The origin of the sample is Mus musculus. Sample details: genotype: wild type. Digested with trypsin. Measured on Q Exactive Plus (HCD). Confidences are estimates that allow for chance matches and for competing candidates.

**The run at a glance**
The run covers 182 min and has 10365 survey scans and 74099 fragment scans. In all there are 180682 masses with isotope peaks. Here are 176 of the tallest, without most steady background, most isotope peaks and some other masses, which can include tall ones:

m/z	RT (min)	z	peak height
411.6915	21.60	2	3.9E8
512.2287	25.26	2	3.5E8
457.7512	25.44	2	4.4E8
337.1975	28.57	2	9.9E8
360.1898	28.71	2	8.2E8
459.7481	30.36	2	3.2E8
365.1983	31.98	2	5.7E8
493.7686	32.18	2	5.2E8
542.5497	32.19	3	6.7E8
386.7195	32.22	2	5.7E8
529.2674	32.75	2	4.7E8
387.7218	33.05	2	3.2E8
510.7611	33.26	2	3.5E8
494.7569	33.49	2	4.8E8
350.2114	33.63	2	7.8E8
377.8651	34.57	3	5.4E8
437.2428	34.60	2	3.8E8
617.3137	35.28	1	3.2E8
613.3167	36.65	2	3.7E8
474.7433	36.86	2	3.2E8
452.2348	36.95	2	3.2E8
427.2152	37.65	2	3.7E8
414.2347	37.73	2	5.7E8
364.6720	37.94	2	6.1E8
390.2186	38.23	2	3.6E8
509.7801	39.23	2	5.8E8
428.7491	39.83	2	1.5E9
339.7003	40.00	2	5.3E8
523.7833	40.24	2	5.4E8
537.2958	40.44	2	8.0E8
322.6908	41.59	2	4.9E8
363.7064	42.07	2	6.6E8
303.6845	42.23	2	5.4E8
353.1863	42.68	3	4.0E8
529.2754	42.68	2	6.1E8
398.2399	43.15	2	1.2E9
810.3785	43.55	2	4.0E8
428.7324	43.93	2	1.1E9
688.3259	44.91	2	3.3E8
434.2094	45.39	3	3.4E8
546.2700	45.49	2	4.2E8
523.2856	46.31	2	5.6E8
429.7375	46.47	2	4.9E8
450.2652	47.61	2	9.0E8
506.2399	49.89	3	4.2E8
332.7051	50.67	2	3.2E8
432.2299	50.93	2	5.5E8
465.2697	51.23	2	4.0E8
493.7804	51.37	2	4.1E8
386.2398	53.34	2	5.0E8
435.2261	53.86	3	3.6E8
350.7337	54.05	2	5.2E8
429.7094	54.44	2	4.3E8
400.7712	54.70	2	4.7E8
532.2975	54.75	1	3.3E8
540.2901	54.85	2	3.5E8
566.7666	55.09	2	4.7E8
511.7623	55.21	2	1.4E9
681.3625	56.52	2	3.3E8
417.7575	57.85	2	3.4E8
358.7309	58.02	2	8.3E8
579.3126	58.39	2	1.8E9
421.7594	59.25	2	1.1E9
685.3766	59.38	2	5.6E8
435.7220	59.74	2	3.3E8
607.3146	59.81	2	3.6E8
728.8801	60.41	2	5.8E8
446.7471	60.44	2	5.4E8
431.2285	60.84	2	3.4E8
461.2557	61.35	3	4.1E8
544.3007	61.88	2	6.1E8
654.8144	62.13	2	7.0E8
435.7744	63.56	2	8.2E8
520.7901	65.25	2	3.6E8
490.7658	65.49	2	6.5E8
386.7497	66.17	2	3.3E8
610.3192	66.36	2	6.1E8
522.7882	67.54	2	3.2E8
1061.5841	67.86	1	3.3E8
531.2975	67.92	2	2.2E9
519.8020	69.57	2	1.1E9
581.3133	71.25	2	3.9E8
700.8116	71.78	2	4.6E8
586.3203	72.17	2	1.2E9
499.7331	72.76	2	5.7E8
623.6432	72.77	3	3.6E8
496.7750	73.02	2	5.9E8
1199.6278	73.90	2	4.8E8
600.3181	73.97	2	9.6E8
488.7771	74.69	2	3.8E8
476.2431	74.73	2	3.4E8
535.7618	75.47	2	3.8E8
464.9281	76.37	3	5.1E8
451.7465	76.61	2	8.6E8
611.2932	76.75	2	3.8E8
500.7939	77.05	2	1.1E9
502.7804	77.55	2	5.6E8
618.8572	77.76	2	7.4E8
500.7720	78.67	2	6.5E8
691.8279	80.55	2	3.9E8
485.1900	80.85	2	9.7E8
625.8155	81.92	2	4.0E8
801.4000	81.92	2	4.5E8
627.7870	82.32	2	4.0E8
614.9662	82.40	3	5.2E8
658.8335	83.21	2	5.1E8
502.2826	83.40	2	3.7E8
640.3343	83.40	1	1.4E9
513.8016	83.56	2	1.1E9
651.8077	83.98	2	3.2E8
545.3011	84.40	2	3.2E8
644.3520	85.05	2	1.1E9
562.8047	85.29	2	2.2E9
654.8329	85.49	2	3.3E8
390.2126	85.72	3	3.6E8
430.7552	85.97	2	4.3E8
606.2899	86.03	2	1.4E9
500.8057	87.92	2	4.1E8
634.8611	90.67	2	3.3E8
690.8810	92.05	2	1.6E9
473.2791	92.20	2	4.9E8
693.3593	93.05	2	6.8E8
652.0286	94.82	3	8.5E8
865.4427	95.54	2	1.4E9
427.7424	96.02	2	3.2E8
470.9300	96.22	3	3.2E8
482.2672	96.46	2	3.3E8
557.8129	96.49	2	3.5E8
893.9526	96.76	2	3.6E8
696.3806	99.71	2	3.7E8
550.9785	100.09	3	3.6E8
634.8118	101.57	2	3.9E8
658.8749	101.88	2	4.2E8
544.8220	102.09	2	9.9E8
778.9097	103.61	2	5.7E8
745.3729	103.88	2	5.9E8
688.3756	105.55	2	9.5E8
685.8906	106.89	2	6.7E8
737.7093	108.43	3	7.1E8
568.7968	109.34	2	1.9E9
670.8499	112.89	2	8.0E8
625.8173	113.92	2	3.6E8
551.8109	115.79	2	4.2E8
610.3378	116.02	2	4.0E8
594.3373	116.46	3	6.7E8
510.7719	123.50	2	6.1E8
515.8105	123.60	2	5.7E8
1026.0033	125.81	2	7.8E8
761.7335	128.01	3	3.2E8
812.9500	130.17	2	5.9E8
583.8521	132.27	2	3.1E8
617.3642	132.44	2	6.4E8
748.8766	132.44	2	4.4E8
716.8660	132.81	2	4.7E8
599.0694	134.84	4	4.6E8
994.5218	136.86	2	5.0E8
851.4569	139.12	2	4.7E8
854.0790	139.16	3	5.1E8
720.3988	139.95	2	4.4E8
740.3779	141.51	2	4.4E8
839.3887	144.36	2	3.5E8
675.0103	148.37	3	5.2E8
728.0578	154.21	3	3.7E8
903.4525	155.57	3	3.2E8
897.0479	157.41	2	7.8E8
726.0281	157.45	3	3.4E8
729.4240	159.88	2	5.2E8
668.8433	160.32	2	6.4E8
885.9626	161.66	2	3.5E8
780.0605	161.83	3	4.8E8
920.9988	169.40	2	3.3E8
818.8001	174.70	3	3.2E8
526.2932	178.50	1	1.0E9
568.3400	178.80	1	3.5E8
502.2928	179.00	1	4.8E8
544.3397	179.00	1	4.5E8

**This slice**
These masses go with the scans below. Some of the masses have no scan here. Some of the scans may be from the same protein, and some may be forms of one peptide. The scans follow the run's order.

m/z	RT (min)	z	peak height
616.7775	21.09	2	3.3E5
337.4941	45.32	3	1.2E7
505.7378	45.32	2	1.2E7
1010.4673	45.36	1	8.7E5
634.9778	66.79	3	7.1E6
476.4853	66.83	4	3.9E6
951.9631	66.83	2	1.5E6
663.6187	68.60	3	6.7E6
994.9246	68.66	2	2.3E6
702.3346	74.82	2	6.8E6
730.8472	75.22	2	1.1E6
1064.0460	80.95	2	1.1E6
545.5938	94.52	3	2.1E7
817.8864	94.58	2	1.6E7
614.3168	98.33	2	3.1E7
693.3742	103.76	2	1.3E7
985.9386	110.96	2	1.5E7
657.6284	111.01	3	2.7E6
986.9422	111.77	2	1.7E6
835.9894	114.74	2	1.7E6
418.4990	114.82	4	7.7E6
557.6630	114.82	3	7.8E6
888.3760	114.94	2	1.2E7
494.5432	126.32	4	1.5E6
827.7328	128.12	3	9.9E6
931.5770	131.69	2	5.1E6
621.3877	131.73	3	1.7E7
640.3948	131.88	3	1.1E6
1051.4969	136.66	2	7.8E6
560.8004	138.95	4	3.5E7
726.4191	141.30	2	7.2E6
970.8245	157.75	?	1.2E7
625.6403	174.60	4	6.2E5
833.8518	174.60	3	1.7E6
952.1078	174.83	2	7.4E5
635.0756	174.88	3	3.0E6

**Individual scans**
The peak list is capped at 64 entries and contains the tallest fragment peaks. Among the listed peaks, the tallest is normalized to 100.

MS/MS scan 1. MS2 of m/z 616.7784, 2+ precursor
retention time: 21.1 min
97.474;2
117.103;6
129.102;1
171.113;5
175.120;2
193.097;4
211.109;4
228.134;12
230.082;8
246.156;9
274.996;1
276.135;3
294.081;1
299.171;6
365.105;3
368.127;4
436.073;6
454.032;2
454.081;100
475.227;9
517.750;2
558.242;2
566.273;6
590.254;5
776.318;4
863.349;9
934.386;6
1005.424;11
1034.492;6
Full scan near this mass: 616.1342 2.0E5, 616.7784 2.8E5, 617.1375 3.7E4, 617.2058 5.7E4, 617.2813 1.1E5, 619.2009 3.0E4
ID: VQAASGEN[Deamidated]GGDAR (prob. 0.99)
Peak identities:
* 175.12 = y1
* 211.11 = b2-NH3
* 228.13 = b2
* 246.16 = y2
* 299.17 = b3
* 475.23 = y5
* 558.24 = y12-H2O++
* 590.25 = y6
* 776.32 = y8
* 863.35 = y9
* 934.39 = y10
* 1005.42 = y11

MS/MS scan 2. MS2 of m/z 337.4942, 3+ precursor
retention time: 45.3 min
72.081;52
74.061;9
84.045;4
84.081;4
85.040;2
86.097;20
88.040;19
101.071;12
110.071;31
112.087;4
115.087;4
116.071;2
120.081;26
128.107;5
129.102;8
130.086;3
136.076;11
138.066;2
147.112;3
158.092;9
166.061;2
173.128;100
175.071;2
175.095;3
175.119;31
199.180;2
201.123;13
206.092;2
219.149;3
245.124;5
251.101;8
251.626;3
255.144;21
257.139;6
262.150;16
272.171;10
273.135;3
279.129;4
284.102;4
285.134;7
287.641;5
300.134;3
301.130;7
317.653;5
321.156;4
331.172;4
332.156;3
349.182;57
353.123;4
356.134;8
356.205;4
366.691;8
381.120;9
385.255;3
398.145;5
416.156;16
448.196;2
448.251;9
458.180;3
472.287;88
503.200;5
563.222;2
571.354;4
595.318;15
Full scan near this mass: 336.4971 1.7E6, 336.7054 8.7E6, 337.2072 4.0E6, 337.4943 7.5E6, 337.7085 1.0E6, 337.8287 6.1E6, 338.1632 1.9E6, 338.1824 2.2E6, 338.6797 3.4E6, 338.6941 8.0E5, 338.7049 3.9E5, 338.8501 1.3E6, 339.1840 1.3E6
ID: DYHFVSSR (prob. 0.99)
Peak identities:
* 72.08 = V immonium
* 88.04 = a1
* 110.07 = H immonium
* 112.09 = R-NH3 immonium
* 120.08 = F immonium
* 136.08 = Y immonium
* 158.09 = y1-NH3
* 175.07 = internal SS
* 175.10 = y3++
* 175.12 = y1
* 245.12 = y2-NH3
* 251.10 = a2
* 257.14 = internal HF-CO
* 262.15 = y2
* 273.14 = internal YH-CO
* 285.13 = internal HF
* 301.13 = internal YH
* 331.17 = y3-H2O
* 332.16 = y3-NH3
* 349.18 = y3
* 366.69 = y6++
* 398.15 = b3-H2O
* 416.16 = b3
* 448.20 = internal YHF
* 448.25 = y4
* 563.22 = b4
* 595.32 = y5

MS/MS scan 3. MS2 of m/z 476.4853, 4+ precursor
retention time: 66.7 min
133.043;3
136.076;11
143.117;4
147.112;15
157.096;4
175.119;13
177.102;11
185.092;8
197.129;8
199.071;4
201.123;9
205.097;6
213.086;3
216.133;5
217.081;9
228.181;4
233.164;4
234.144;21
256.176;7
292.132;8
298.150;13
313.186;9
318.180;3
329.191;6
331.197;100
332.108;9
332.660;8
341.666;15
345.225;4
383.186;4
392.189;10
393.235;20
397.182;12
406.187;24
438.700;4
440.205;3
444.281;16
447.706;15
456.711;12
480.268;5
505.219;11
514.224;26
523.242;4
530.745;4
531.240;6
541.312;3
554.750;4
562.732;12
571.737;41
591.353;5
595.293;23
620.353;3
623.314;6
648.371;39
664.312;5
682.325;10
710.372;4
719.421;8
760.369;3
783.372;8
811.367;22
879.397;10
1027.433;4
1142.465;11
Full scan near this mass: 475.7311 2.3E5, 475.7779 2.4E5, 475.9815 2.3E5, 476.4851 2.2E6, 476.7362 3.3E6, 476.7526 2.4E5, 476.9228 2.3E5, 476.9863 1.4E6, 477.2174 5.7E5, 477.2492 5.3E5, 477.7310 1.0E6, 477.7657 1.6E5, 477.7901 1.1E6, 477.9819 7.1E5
ID: RVHSDSETDDIGFIPSK (prob. 0.99)
Peak identities:
* 147.11 = y1
* 157.10 = y3-H2O++
* 177.10 = internal GF-CO
* 185.09 = internal PS
* 199.07 = internal SE-H2O
* 205.10 = internal GF
* 216.13 = y2-H2O
* 217.08 = internal SE
* 228.18 = a2
* 234.14 = y2
* 256.18 = b2
* 298.15 = b5++
* 313.19 = y3-H2O
* 318.18 = internal IGF
* 331.20 = y3
* 332.11 = internal DSE
* 332.66 = b6-H2O++
* 341.67 = b6++
* 393.24 = b3
* 397.18 = b7-H2O++
* 406.19 = b7++
* 444.28 = y4
* 447.71 = b8-H2O++
* 456.71 = b8++
* 480.27 = b4
* 505.22 = b9-H2O++
* 514.22 = b9++
* 562.73 = b10-H2O++
* 571.74 = b10++
* 591.35 = y5
* 595.29 = b5
* 648.37 = y6
* 664.31 = b6-H2O
* 682.33 = b6
* 783.37 = a7
* 811.37 = b7
* 1027.43 = b9
* 1142.47 = b10

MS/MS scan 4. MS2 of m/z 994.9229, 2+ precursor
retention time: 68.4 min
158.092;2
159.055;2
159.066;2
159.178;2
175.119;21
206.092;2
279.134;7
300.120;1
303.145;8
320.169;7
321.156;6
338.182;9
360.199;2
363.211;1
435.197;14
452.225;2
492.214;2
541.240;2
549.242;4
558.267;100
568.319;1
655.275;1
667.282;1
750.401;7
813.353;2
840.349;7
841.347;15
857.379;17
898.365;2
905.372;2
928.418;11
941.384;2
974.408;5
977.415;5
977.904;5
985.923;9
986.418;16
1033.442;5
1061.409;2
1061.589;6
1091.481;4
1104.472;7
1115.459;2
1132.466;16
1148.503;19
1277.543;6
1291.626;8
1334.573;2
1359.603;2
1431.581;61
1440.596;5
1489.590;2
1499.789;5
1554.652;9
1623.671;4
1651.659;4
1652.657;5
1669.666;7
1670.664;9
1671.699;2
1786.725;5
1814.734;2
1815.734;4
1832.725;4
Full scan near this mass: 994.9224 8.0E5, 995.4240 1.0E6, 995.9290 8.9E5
ID: YRDNYEGYAPSDGYYR (prob. 0.99)
Peak identities:
* 158.09 = y1-NH3
* 175.12 = y1
* 300.12 = internal PSD
* 303.15 = b2-NH3
* 320.17 = b2
* 321.16 = y2-NH3
* 338.18 = y2
* 435.20 = b3
* 541.24 = y4-NH3
* 549.24 = b4
* 558.27 = y4
* 655.28 = y5-H2O
* 813.35 = a6
* 840.35 = y7-NH3
* 841.35 = b6
* 857.38 = y7
* 898.37 = b7
* 928.42 = y8
* 985.92 = p-H2O++
* 986.42 = p-NH3++
* 1091.48 = y9
* 1104.47 = a9
* 1115.46 = b9-NH3
* 1132.47 = b9
* 1148.50 = y10
* 1277.54 = y11
* 1431.58 = b12
* 1440.60 = y12
* 1554.65 = y13
* 1623.67 = a14
* 1651.66 = b14
* 1652.66 = y14-NH3
* 1669.67 = y14
* 1670.66 = y14 iso1
* 1786.73 = a15
* 1814.73 = b15
* 1815.73 = b15 iso1

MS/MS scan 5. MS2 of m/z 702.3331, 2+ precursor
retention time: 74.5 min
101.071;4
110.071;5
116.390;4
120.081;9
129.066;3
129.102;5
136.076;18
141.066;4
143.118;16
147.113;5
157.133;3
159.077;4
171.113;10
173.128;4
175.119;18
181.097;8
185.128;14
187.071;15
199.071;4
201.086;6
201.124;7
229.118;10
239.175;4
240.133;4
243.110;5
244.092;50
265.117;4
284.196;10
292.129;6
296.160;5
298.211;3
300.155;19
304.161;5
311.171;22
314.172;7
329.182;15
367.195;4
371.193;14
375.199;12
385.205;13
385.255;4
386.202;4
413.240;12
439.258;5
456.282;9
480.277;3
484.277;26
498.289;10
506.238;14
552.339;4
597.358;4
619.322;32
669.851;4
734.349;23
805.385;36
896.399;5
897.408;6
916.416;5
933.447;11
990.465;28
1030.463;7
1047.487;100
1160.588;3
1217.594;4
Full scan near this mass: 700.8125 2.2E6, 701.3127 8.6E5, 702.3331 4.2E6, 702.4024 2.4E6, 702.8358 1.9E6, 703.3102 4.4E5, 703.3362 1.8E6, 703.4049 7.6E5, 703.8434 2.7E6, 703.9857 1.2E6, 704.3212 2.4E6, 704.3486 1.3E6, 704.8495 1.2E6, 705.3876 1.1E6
ID: ADGLGGQADLMAER (prob. 0.99)
Peak identities:
* 101.07 = Q immonium
* 143.12 = internal GL-CO
* 159.08 = a2
* 171.11 = internal GL
* 175.12 = y1
* 187.07 = b2
* 201.09 = internal AE
* 201.12 = internal DL-CO
* 229.12 = internal DL
* 243.11 = internal GGQ
* 244.09 = b3
* 300.16 = internal ADL
* 304.16 = y2
* 375.20 = y3
* 506.24 = y4
* 619.32 = y5
* 734.35 = y6
* 805.39 = y7
* 916.42 = y8-NH3
* 933.45 = y8
* 990.47 = y9
* 1030.46 = y10-NH3
* 1047.49 = y10
* 1217.59 = y12

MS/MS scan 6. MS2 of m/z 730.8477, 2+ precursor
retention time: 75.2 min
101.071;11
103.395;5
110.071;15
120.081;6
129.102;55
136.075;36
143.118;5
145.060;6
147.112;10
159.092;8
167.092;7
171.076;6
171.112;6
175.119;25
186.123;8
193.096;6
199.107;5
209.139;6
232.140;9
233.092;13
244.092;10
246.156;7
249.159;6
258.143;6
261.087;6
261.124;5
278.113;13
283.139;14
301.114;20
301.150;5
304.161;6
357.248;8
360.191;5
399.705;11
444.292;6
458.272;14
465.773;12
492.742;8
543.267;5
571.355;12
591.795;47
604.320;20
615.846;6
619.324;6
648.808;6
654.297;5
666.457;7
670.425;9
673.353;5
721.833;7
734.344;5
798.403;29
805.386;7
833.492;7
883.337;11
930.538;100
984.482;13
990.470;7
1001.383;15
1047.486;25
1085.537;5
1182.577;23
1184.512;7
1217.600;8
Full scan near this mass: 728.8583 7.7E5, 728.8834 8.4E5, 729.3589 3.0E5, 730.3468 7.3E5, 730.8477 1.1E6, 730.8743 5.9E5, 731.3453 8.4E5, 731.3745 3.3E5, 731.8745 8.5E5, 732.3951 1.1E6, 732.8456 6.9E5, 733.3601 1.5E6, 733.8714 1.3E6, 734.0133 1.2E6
Compared with scan 5, the neutral mass is about 57.03 Da heavier. Recurring here: scan 5's y1, y2, y5, y6, y7, y9, y10 and y12. Shifted by that mass: scan 5's b3 to 301.11.
ID: [Carbamidomethyl]-ADGLGGQADLMAER (prob. 0.65); else AD[Carbamidomethyl]GLGGQADLMAER (prob. 0.05)
The site of the modification is ambiguous.
Peak identities for the leading candidate:
* 101.07 = a1
* 175.12 = y1
* 244.09 = b2
* 301.11 = b3
* 304.16 = y2
* 619.32 = y5
* 721.83 = p-H2O++
* 734.34 = y6
* 805.39 = y7
* 990.47 = y9
* 1047.49 = y10
* 1217.60 = y12

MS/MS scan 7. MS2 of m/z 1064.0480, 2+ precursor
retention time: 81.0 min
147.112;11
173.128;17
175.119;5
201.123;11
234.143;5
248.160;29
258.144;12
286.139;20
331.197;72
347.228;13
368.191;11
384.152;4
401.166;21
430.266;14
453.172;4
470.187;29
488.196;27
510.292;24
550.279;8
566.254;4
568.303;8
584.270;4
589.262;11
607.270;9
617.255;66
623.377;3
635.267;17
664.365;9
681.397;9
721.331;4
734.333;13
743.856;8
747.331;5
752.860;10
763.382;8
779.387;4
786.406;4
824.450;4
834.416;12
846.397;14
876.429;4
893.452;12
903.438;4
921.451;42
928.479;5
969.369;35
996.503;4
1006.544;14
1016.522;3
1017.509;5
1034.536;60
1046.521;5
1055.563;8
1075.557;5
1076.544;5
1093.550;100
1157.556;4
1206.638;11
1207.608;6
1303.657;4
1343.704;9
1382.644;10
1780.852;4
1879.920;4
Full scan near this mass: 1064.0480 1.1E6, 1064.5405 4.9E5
ID: SIAGGVGNQHIPGDNSIYVTK (prob. 0.99)
Peak identities:
* 147.11 = y1
* 173.13 = a2
* 201.12 = b2
* 248.16 = y2
* 347.23 = y3
* 368.19 = b5-H2O
* 384.15 = internal PGDN
* 510.29 = y4
* 584.27 = internal PGDNSI
* 623.38 = y5
* 743.86 = b16-H2O++
* 752.86 = b16++
* 824.45 = y7
* 893.45 = a10
* 903.44 = b10-H2O
* 921.45 = b10
* 928.48 = y18++
* 996.50 = y9
* 1006.54 = a11
* 1016.52 = b11-H2O
* 1017.51 = b11-NH3
* 1034.54 = b11
* 1093.55 = y10
* 1206.64 = y11
* 1303.66 = b14
* 1343.70 = y12
* 1780.85 = b18
* 1879.92 = b19

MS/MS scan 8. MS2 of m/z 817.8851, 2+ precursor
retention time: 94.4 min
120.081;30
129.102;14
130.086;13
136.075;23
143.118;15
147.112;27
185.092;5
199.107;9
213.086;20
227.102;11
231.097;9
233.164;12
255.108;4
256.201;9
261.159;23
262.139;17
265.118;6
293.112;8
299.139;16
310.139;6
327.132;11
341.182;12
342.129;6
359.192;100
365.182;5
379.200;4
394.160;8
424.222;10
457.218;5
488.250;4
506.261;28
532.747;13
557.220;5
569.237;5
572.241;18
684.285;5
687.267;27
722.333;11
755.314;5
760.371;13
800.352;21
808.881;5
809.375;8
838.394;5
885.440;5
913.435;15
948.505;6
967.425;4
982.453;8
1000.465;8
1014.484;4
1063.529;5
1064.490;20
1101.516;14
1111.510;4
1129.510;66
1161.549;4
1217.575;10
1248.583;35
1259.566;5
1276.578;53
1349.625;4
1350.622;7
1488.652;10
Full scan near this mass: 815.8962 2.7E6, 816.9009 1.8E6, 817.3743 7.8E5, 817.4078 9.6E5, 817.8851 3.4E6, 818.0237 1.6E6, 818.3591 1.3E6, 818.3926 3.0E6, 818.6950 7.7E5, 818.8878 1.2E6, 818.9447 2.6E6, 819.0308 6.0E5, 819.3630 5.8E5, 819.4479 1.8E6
ID: DRANDDLLSEFPDK (prob. 0.99)
Peak identities:
* 120.08 = F immonium
* 129.10 = y1-H2O
* 130.09 = y1-NH3
* 147.11 = y1
* 185.09 = internal PD-CO
* 213.09 = internal PD
* 255.11 = b2-NH3
* 262.14 = y2
* 341.18 = y3-H2O
* 359.19 = y3
* 457.22 = b4
* 488.25 = y4-H2O
* 506.26 = y4
* 572.24 = b5
* 687.27 = b6
* 722.33 = y6
* 760.37 = y13++
* 800.35 = b7
* 808.88 = p-H2O++
* 809.38 = p-NH3++
* 885.44 = a8
* 913.44 = b8
* 948.51 = y8
* 982.45 = b9-H2O
* 1000.47 = b9
* 1063.53 = y9
* 1101.52 = a10
* 1129.51 = b10
* 1248.58 = a11
* 1276.58 = b11
* 1488.65 = b13

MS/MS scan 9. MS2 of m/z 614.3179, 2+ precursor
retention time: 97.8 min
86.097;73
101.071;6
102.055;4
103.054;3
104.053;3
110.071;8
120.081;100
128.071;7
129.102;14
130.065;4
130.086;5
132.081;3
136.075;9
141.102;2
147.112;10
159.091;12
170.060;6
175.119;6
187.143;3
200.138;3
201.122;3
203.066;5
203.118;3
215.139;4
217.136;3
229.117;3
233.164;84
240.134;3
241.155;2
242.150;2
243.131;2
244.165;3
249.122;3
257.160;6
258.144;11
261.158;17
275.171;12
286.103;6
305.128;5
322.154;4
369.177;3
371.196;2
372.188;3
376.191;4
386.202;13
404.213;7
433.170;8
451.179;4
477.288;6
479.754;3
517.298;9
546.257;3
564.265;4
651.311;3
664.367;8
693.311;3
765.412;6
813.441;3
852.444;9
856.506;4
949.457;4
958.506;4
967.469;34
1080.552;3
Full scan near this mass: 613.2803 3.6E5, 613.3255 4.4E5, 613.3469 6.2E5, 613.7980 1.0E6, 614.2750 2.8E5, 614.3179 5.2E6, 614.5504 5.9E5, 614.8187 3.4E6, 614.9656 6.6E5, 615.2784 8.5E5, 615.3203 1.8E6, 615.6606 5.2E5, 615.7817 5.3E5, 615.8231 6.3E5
ID: FIN[Deamidated]STFLEQK (prob. 0.99)
Peak identities:
* 86.10 = L/I immonium
* 101.07 = Q immonium
* 102.06 = E immonium
* 120.08 = F immonium
* 129.10 = y1-H2O
* 130.09 = y1-NH3
* 147.11 = y1
* 201.12 = internal IN[Deamidated]-CO
* 203.07 = internal N[Deamidated]S
* 229.12 = internal IN[Deamidated]
* 233.16 = a2
* 249.12 = internal TF
* 257.16 = y2-H2O
* 258.14 = y2-NH3
* 261.16 = b2
* 275.17 = y2
* 386.20 = y3-H2O
* 404.21 = y3
* 451.18 = internal N[Deamidated]STF
* 517.30 = y4
* 546.26 = b5-H2O
* 564.27 = b5
* 664.37 = y5
* 765.41 = y6
* 852.44 = y7
* 949.46 = y8-H2O
* 967.47 = y8
* 1080.55 = y9

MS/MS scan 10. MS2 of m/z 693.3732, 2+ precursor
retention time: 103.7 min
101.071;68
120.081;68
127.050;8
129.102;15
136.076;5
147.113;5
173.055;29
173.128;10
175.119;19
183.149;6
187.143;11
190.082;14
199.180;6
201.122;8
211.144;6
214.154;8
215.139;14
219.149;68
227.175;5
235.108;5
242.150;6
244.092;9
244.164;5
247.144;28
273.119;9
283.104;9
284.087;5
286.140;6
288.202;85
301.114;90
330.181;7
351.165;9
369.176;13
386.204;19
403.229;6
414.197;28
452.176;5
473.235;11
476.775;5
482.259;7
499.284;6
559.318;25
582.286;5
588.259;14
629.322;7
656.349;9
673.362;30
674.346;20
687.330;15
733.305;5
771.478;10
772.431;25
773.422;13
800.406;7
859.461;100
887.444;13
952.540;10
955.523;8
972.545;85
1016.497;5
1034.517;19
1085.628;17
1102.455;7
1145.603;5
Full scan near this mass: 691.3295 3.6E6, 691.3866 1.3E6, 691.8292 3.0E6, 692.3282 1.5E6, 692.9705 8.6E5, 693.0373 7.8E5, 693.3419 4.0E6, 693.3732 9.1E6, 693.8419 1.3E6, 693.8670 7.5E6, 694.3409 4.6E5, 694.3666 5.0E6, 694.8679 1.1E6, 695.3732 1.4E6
ID: GDQILSVNGVDLR (prob. 0.99)
Peak identities:
* 101.07 = Q immonium
* 173.06 = b2
* 173.13 = internal LS-CO
* 175.12 = y1
* 199.18 = internal IL-CO
* 201.12 = internal LS
* 214.15 = internal QI-CO
* 227.18 = internal IL
* 242.15 = internal QI
* 244.09 = internal DQ
* 273.12 = a3
* 283.10 = b3-H2O
* 284.09 = b3-NH3
* 288.20 = y2
* 301.11 = b3
* 386.20 = y3-NH3
* 403.23 = y3
* 414.20 = b4
* 559.32 = y5
* 673.36 = y6
* 772.43 = y7
* 859.46 = y8
* 955.52 = y9-NH3
* 972.55 = y9
* 1085.63 = y10

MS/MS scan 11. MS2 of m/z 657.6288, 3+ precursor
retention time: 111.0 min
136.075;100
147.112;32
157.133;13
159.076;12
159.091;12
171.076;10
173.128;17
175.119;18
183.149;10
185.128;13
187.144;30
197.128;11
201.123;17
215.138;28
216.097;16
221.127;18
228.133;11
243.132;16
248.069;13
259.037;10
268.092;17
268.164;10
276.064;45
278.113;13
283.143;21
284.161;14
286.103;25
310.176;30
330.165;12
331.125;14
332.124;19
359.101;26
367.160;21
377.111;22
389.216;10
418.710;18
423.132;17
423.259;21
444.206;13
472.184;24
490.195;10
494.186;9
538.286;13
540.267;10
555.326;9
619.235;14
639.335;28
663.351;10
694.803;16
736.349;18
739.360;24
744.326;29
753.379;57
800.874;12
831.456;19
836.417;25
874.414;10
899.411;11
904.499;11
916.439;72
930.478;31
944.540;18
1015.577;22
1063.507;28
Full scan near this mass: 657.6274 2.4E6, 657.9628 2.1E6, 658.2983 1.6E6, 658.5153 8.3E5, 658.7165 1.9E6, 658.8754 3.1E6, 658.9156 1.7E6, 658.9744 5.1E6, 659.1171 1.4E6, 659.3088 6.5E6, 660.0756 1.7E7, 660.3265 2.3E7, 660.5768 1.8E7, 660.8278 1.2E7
ID: N[Deamidated]C[Carbamidomethyl]TIESTTFYNTDLYK (prob. 0.99)
Peak identities:
* 136.08 = Y immonium
* 147.11 = y1
* 187.14 = internal TI-CO
* 197.13 = internal TI-H2O
* 215.14 = internal TI
* 216.10 = internal NT
* 243.13 = internal IE
* 248.07 = a2
* 259.04 = b2-NH3
* 276.06 = b2
* 278.11 = internal YN
* 310.18 = y2
* 330.17 = internal IES
* 331.13 = internal NTD
* 359.10 = b3-H2O
* 377.11 = b3
* 423.26 = y3
* 444.21 = internal NTDL
* 472.18 = b4-H2O
* 490.20 = b4
* 494.19 = internal YNTD
* 538.29 = y4
* 619.24 = b5
* 639.34 = y5
* 736.35 = y6-NH3
* 753.38 = y6
* 899.41 = y7-NH3
* 916.44 = y7
* 1063.51 = y8

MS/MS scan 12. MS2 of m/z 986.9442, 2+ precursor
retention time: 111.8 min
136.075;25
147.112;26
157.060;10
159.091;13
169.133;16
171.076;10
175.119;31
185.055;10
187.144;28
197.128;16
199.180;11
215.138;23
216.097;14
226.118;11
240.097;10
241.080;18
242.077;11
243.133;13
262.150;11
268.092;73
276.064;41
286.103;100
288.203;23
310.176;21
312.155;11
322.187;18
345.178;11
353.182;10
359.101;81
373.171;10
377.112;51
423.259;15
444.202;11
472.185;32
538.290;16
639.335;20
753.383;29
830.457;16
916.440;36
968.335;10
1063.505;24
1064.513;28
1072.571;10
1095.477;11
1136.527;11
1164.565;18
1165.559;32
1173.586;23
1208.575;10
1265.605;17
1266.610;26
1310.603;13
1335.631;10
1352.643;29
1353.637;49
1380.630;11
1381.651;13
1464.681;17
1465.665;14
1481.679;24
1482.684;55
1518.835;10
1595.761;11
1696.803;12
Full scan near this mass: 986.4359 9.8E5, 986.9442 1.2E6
ID: N[Deamidated]C[Carbamidomethyl]TIESTTFYNTDLYK as its M+2 isotope (prob. 0.90)
Peak identities:
* 136.08 = Y immonium
* 147.11 = y1
* 276.06 = b2
* 310.18 = y2
* 359.10 = b3-H2O
* 377.11 = b3
* 423.26 = y3
* 472.19 = b4-H2O
* 538.29 = y4
* 639.34 = y5
* 753.38 = y6
* 916.44 = y7
* 1063.51 = y8
* 1064.51 = y8 iso1
* 1164.57 = y9
* 1165.56 = y9 iso1
* 1265.61 = y10
* 1266.61 = y10 iso1
* 1352.64 = y11
* 1353.64 = y11 iso1
* 1481.68 = y12
* 1482.68 = y12 iso1

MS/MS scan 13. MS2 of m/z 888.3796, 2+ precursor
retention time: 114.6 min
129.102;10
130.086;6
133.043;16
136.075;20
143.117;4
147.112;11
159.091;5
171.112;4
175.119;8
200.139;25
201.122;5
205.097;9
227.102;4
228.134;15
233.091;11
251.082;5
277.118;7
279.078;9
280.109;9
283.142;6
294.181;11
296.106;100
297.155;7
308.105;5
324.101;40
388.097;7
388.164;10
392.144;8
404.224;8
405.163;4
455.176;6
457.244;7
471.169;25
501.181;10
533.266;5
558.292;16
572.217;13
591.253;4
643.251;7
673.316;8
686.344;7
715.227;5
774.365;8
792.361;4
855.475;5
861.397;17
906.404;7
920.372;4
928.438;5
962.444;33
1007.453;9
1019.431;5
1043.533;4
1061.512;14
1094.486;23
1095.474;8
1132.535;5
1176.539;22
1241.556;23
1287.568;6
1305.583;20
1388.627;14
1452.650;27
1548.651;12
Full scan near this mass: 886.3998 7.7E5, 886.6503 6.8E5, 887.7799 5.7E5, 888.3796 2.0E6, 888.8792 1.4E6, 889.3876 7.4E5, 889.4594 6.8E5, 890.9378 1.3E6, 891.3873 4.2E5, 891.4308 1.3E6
ID: C[Carbamidomethyl]YFEDVTSTDTYFK (prob. 0.99)
Peak identities:
* 129.10 = y1-H2O
* 130.09 = y1-NH3
* 133.04 = a1
* 136.08 = Y immonium
* 147.11 = y1
* 201.12 = internal VT
* 277.12 = internal FE
* 294.18 = y2
* 296.11 = a2
* 324.10 = b2
* 392.14 = internal FED
* 405.16 = internal TSTD
* 457.24 = y3
* 471.17 = b3
* 558.29 = y4
* 673.32 = y5
* 774.37 = y6
* 861.40 = y7
* 962.44 = y8
* 1061.51 = y9
* 1176.54 = y10
* 1287.57 = y11-H2O
* 1305.58 = y11
* 1452.65 = y12
Another precursor seems to contribute: NIC[Carbamidomethyl]FFSTNC[Carbamidomethyl]VEGTAR [z=2] - y1 175.12, b2 228.13, b3 388.16, y4 404.22, y5 533.27, y7 792.36, y8 906.40, y9 1007.45, y10 1094.49, y11 1241.56, y12 1388.63, y13 1548.65

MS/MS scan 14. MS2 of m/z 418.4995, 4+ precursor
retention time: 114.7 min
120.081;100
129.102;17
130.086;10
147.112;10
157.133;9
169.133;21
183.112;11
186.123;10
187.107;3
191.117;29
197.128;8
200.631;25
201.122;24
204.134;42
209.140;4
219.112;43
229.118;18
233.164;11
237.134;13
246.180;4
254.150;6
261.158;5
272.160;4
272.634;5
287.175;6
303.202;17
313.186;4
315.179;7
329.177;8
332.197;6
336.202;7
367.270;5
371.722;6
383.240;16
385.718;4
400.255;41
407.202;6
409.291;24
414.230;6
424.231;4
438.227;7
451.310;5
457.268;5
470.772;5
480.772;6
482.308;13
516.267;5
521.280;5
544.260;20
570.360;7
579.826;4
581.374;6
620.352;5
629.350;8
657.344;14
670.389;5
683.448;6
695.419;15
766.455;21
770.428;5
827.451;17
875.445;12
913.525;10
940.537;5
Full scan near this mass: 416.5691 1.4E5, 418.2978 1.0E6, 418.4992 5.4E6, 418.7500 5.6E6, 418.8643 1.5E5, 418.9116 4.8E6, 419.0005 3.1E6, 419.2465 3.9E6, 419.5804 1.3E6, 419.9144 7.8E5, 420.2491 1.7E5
ID: FALPTAHHILGLPVGK (prob. 0.99)
Peak identities:
* 120.08 = F immonium
* 129.10 = y1-H2O
* 130.09 = y1-NH3
* 147.11 = y1
* 169.13 = internal PV-CO
* 186.12 = y2-H2O
* 187.11 = y2-NH3
* 191.12 = a2
* 197.13 = internal PV
* 200.63 = y4++
* 204.13 = y2
* 219.11 = b2
* 254.15 = internal PVG
* 303.20 = y3
* 332.20 = b3
* 400.26 = y4
* 407.20 = internal PTAH
* 438.23 = b8++
* 544.26 = internal PTAHH
* 570.36 = y6
* 579.83 = b11++
* 657.34 = internal PTAHHI
* 670.39 = y13++
* 683.45 = y7
* 875.45 = b8
Another precursor seems to contribute: LDLFANVVHVK [z=3] - b2 229.12, y2 246.18, y3 383.24, y4 482.31, y5 581.37, y6 695.42, y7 766.46, y8 913.53

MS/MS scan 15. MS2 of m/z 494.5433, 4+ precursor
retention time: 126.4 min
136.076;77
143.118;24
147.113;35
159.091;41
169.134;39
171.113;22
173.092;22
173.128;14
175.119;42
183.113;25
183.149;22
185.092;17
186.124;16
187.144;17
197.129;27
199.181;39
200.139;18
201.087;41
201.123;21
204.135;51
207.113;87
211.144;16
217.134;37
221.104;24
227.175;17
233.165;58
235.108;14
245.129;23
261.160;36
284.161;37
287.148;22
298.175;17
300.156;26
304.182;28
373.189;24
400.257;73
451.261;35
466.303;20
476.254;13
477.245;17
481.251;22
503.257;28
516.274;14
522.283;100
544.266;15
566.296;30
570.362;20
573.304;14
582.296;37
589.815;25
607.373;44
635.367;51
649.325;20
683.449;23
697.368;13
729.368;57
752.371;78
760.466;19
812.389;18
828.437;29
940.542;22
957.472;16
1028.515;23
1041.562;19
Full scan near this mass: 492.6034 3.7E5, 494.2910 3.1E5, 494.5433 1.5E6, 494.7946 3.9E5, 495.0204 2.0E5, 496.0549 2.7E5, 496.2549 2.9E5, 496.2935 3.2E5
ID: FRFALPTAHHILGLPVGK as its M+1 isotope (prob. 0.99)
Peak identities:
* 147.11 = y1
* 186.12 = y2-H2O
* 204.14 = y2
* 287.15 = b2-NH3
* 400.26 = y4
* 522.28 = b4
* 544.27 = internal PTAHH
* 570.36 = y6
* 589.82 = b10++
* 607.37 = a5
* 635.37 = b5
* 683.45 = y7
* 1041.56 = b9

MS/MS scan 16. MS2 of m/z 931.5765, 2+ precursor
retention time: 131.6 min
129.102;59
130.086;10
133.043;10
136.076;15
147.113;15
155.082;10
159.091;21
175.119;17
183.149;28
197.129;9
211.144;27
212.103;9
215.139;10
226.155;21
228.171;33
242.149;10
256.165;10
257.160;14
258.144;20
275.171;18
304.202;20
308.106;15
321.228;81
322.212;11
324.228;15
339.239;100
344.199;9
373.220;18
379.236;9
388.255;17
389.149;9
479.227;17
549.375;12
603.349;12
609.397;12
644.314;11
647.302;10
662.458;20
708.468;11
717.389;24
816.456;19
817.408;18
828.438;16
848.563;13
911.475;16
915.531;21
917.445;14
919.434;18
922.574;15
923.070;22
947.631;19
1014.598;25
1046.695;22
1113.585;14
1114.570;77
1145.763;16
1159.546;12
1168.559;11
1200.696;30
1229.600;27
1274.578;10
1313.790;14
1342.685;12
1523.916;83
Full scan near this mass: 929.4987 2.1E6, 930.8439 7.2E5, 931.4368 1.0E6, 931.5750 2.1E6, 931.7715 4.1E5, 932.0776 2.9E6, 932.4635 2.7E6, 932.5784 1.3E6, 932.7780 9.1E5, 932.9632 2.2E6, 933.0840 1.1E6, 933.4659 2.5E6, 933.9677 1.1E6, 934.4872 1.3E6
ID: KPIPLLSVVVVNSQLQK (prob. 0.99)
Peak identities:
* 129.10 = y1-H2O
* 130.09 = y1-NH3
* 147.11 = y1
* 183.15 = internal PI-CO
* 211.14 = internal PI
* 226.16 = b2
* 242.15 = internal QL
* 257.16 = y2-H2O
* 258.14 = y2-NH3
* 275.17 = y2
* 321.23 = b3-H2O
* 322.21 = b3-NH3
* 324.23 = internal IPL
* 339.24 = b3
* 388.26 = y3
* 549.38 = b5
* 603.35 = y5
* 609.40 = internal PLLSVV
* 662.46 = b6
* 717.39 = y6
* 816.46 = y7
* 848.56 = b8
* 915.53 = y8
* 922.57 = p-H2O++
* 923.07 = p-NH3++
* 947.63 = b9
* 1014.60 = y9
* 1046.70 = b10
* 1145.76 = b11
* 1200.70 = y11
* 1313.79 = y12
* 1523.92 = y14

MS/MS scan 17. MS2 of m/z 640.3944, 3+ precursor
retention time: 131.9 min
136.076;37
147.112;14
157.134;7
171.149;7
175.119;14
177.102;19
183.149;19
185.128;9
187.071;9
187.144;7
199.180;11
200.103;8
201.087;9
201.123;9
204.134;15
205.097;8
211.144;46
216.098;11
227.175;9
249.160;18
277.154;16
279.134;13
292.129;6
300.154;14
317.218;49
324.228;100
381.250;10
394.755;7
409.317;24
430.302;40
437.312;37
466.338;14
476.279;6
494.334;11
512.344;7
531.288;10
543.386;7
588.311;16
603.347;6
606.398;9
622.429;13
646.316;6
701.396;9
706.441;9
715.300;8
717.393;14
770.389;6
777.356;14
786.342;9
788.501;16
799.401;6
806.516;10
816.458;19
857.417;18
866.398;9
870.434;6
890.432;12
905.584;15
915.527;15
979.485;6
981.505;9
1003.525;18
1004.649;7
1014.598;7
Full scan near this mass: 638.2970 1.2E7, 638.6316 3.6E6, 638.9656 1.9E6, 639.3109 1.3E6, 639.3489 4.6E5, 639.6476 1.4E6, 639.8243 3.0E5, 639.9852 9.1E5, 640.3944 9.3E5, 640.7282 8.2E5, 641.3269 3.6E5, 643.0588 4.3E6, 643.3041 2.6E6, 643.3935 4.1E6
ID: K[Carbamidomethyl]PIPLLSVVVVNSQLQK (prob. 0.40); else [Carbamidomethyl]-KPIPLLSVVVVNSQLQK (prob. 0.25)
The site of the modification is ambiguous.
Peak identities for the leading candidate:
* 147.11 = y1
* 394.76 = b7-H2O++
* 603.35 = y5
* 606.40 = b5
* 717.39 = y6
* 788.50 = b7-H2O
* 806.52 = b7
* 816.46 = y7
* 905.58 = b8
* 915.53 = y8
* 1004.65 = b9
* 1014.60 = y9

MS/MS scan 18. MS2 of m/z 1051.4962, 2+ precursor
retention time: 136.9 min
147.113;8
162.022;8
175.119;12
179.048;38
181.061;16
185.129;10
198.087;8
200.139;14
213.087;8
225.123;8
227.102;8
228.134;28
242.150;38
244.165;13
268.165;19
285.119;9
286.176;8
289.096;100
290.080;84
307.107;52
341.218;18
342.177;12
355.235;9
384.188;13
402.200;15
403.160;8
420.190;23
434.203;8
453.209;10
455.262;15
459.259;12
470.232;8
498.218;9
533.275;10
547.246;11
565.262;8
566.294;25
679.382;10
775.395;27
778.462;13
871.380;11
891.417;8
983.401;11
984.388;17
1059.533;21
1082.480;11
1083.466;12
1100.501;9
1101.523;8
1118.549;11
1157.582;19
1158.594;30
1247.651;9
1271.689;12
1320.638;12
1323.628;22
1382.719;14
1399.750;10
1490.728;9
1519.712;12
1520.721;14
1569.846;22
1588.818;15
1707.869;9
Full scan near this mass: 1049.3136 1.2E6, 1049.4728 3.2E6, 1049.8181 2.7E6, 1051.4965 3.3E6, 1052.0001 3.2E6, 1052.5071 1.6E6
ID: VSNTYGTDYVQNLNLLQC[Carbamidomethyl] (prob. 0.90)
Peak identities:
* 179.05 = y1
* 289.10 = y2-H2O
* 290.08 = y2-NH3
* 307.11 = y2
* 341.22 = internal LNL
* 342.18 = internal VQN
* 355.24 = internal LLQ
* 384.19 = b4-H2O
* 402.20 = b4
* 403.16 = y3-NH3
* 420.19 = y3
* 455.26 = internal VQNL
* 470.23 = internal QNLN
* 533.28 = y4
* 547.25 = b5-H2O
* 565.26 = b5
* 983.40 = b9-H2O
* 984.39 = b9-NH3
* 1082.48 = b10-H2O
* 1083.47 = b10-NH3
* 1519.71 = y13-H2O
* 1520.72 = y13-H2O iso1
Another precursor seems to contribute: FTANVGIQIVGDDLTVTNPK [z=2] - y1 147.11, y2 244.17, b4 434.20, y4 459.26, y10 1059.53, y11 1158.59, y12 1271.69, y13 1399.75, y15 1569.85

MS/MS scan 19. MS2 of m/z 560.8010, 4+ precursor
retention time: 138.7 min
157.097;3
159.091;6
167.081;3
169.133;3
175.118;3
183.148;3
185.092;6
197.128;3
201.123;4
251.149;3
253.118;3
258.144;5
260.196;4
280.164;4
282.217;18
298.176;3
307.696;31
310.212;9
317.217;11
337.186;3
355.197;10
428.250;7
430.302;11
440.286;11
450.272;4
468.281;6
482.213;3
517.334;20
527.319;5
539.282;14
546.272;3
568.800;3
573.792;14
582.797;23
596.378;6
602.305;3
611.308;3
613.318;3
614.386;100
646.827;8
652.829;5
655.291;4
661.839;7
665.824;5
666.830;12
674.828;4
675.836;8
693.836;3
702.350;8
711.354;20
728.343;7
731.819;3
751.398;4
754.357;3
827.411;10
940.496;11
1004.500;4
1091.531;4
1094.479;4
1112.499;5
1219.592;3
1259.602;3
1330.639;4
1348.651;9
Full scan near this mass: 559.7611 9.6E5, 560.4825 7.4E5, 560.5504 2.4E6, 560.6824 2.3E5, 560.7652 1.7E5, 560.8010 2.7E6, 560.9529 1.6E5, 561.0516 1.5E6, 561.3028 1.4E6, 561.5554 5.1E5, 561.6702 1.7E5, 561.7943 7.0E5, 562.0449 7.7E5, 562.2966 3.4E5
ID: unidentified

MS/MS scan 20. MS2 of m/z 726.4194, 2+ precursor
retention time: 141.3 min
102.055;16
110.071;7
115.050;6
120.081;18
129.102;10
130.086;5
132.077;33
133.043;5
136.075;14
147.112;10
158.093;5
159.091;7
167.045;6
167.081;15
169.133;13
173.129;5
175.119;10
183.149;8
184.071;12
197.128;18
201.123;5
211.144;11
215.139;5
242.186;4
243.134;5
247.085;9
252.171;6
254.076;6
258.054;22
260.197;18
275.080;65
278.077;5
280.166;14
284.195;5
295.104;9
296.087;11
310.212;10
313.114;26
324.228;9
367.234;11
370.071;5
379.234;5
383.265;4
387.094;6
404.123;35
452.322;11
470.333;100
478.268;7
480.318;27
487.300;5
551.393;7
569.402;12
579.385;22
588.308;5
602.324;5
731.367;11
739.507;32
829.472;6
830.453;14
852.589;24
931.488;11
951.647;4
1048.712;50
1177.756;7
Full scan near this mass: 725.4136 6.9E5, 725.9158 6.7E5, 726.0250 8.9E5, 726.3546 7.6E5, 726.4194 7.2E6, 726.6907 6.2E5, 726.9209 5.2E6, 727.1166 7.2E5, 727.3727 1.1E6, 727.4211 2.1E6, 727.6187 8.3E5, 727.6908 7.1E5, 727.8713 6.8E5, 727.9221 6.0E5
ID: NC[Carbamidomethyl]EPVIGLVPILK (prob. 0.99)
Peak identities:
* 102.06 = E immonium
* 129.10 = y1-H2O
* 130.09 = y1-NH3
* 133.04 = C(cam) immonium
* 147.11 = y1
* 169.13 = internal PV-CO
* 183.15 = internal PI-CO
* 197.13 = internal PV
* 211.14 = internal PI
* 242.19 = y2-H2O
* 247.09 = a2
* 258.05 = b2-NH3
* 260.20 = y2
* 275.08 = b2
* 284.20 = internal IGL
* 310.21 = internal PVI
* 324.23 = internal PIL
* 367.23 = internal PVIG
* 383.27 = internal VIGL
* 387.09 = b3-NH3
* 404.12 = b3
* 452.32 = y4-H2O
* 470.33 = y4
* 480.32 = internal PVIGL
* 569.40 = y5
* 579.39 = internal PVIGLV
* 739.51 = y7
* 852.59 = y8
* 1048.71 = y10
* 1177.76 = y11

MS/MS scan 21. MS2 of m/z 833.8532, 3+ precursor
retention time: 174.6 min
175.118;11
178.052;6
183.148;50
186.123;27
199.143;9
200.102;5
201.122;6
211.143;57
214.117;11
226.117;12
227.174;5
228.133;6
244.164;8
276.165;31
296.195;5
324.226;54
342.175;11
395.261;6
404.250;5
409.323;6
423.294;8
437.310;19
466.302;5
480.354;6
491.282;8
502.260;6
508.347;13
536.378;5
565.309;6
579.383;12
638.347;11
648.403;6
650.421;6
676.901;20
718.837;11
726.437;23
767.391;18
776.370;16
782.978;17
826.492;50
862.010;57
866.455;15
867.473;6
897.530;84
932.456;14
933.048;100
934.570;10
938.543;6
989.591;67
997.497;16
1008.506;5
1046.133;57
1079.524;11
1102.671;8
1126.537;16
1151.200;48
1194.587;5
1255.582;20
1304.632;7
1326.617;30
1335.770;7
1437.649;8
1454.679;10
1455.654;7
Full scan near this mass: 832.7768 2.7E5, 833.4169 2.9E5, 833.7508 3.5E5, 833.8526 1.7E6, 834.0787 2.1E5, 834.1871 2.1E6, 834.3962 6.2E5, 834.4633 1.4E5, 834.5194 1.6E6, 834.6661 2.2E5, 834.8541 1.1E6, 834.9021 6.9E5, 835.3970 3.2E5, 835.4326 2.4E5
ID: VVPILLAAASLVGGGLIALRLPETR (prob. 0.99)
Peak identities:
* 175.12 = y1
* 183.15 = internal PI-CO
* 199.14 = b2
* 201.12 = internal SL
* 211.14 = internal PI
* 214.12 = internal AAA
* 227.17 = internal IL
* 228.13 = internal GGL
* 276.17 = y2
* 296.20 = b3
* 324.23 = internal PIL
* 423.29 = internal VPIL
* 437.31 = internal PILL
* 502.26 = y4
* 508.35 = internal PILLA
* 579.38 = internal PILLAA
* 676.90 = y13++
* 726.44 = y14++
* 782.98 = y15++
* 826.49 = y16++
* 862.01 = y17++
* 897.53 = y18++
* 933.05 = y19++
* 938.54 = y8-NH3
* 989.59 = y20++
* 1046.13 = y21++
* 1102.67 = y22++
* 1151.20 = y23++
* 1335.77 = y13-NH3

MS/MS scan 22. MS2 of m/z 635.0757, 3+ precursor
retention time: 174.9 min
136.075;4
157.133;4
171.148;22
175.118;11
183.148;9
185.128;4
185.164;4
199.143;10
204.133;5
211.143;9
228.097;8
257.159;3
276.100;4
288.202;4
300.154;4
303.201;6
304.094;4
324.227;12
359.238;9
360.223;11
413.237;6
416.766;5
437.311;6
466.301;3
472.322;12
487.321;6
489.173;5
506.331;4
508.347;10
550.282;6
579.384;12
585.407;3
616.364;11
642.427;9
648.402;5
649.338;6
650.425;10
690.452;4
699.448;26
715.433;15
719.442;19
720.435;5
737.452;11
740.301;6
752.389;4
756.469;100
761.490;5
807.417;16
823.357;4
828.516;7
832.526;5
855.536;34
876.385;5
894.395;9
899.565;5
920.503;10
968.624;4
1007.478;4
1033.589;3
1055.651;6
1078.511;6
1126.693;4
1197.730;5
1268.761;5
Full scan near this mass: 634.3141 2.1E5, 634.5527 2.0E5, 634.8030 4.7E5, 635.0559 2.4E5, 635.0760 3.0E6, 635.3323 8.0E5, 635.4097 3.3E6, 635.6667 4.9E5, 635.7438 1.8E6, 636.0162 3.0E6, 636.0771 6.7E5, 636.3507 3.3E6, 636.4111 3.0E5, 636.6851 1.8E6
ID: VVPILLAAASLVGGGLIALR (prob. 0.99)
Peak identities:
* 157.13 = internal LA-CO
* 171.15 = a2
* 175.12 = y1
* 183.15 = internal PI-CO
* 185.13 = internal LA
* 199.14 = b2
* 211.14 = internal PI
* 288.20 = y2
* 324.23 = internal PIL
* 359.24 = y3
* 437.31 = internal PILL
* 472.32 = y4
* 508.35 = internal PILLA
* 579.38 = internal PILLAA
* 585.41 = y5
* 642.43 = y6
* 699.45 = y7
* 756.47 = y8
* 855.54 = y9
* 968.62 = y10
* 1055.65 = y11
* 1126.69 = y12
* 1197.73 = y13
* 1268.76 = y14
Another precursor seems to contribute: GPGTSFEFALAIVEALVGK [z=3] - y2 204.13, y3 303.20, y5 487.32, y6 616.36, y7 715.43, b8 823.36, y8 828.52, b9 894.40, b10 1007.48, b11 1078.51

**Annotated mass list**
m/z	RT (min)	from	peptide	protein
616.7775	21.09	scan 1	VQAASGEN[Deamidated]GGDAR	Osbp
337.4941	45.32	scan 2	DYHFVSSR	Dlg4
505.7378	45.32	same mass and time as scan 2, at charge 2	DYHFVSSR	Dlg4
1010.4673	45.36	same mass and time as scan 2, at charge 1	DYHFVSSR	Dlg4
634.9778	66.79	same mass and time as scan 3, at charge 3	RVHSDSETDDIGFIPSK	Dlg4
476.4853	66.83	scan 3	RVHSDSETDDIGFIPSK	Dlg4
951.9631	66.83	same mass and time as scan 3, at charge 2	RVHSDSETDDIGFIPSK	Dlg4
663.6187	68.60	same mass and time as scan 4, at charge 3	YRDNYEGYAPSDGYYR	Sv2b
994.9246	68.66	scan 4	YRDNYEGYAPSDGYYR	Sv2b
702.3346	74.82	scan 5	ADGLGGQADLMAER	Sv2b
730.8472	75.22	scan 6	[Carbamidomethyl]-ADGLGGQADLMAER (uncertain)	Sv2b, if the peptide is right
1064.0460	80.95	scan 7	SIAGGVGNQHIPGDNSIYVTK	Dlg4 (or a close relative)
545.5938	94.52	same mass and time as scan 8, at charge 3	DRANDDLLSEFPDK	Dlg4
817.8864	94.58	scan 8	DRANDDLLSEFPDK	Dlg4
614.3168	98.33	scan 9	FIN[Deamidated]STFLEQK	Sv2b
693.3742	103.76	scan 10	GDQILSVNGVDLR	Dlg4
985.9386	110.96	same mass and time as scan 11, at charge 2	N[Deamidated]C[Carbamidomethyl]TIESTTFYNTDLYK	Sv2b
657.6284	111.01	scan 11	N[Deamidated]C[Carbamidomethyl]TIESTTFYNTDLYK	Sv2b
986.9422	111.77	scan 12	N[Deamidated]C[Carbamidomethyl]TIESTTFYNTDLYK as its M+2 isotope	Sv2b
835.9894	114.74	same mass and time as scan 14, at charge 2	FALPTAHHILGLPVGK	Cyb5r1
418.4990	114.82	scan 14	FALPTAHHILGLPVGK	Cyb5r1
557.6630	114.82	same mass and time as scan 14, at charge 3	FALPTAHHILGLPVGK	Cyb5r1
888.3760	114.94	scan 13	C[Carbamidomethyl]YFEDVTSTDTYFK	Sv2b
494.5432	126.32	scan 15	FRFALPTAHHILGLPVGK as its M+1 isotope	Cyb5r1
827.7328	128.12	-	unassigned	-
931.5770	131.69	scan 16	KPIPLLSVVVVNSQLQK	Them4
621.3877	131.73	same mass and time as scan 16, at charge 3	KPIPLLSVVVVNSQLQK	Them4
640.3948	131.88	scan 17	K[Carbamidomethyl]PIPLLSVVVVNSQLQK (only a guess)	Them4, if the peptide is right
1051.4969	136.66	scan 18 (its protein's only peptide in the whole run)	VSNTYGTDYVQNLNLLQC[Carbamidomethyl]	Mtnd4l (rests on one peptide)
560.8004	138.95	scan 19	unassigned	-
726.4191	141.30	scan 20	NC[Carbamidomethyl]EPVIGLVPILK	Mrps7
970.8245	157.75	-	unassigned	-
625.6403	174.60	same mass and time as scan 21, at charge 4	VVPILLAAASLVGGGLIALRLPETR	Sv2b
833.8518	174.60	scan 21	VVPILLAAASLVGGGLIALRLPETR	Sv2b
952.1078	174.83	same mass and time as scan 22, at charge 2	VVPILLAAASLVGGGLIALR	Sv2b
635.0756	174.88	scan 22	VVPILLAAASLVGGGLIALR	Sv2b

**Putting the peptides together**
- Scans 2, 3, 7, 8 and 10: 5 peptides of Disks large homolog 4 (Dlg4, Q62108). These scans cover residues 173-193, 356-368, 475-491, 545-558 and 579-586 of its 724 residues. 1 of the peptides could also come from a close relative.
- Scans 4, 5, 9, 11, 12, 13, 21 and 22: 7 peptides of Synaptic vesicle glycoprotein 2B (Sv2b, Q8BG39). These scans cover residues 6-21, 71-84, 477-506, 514-523 and 654-678 of its 683 residues. Scan 6 may belong here too.
- Scans 14 and 15: 2 peptides of NADH-cytochrome b5 reductase 1 (Cyb5r1, Q9DB73). These scans cover residues 64-81 of its 305 residues.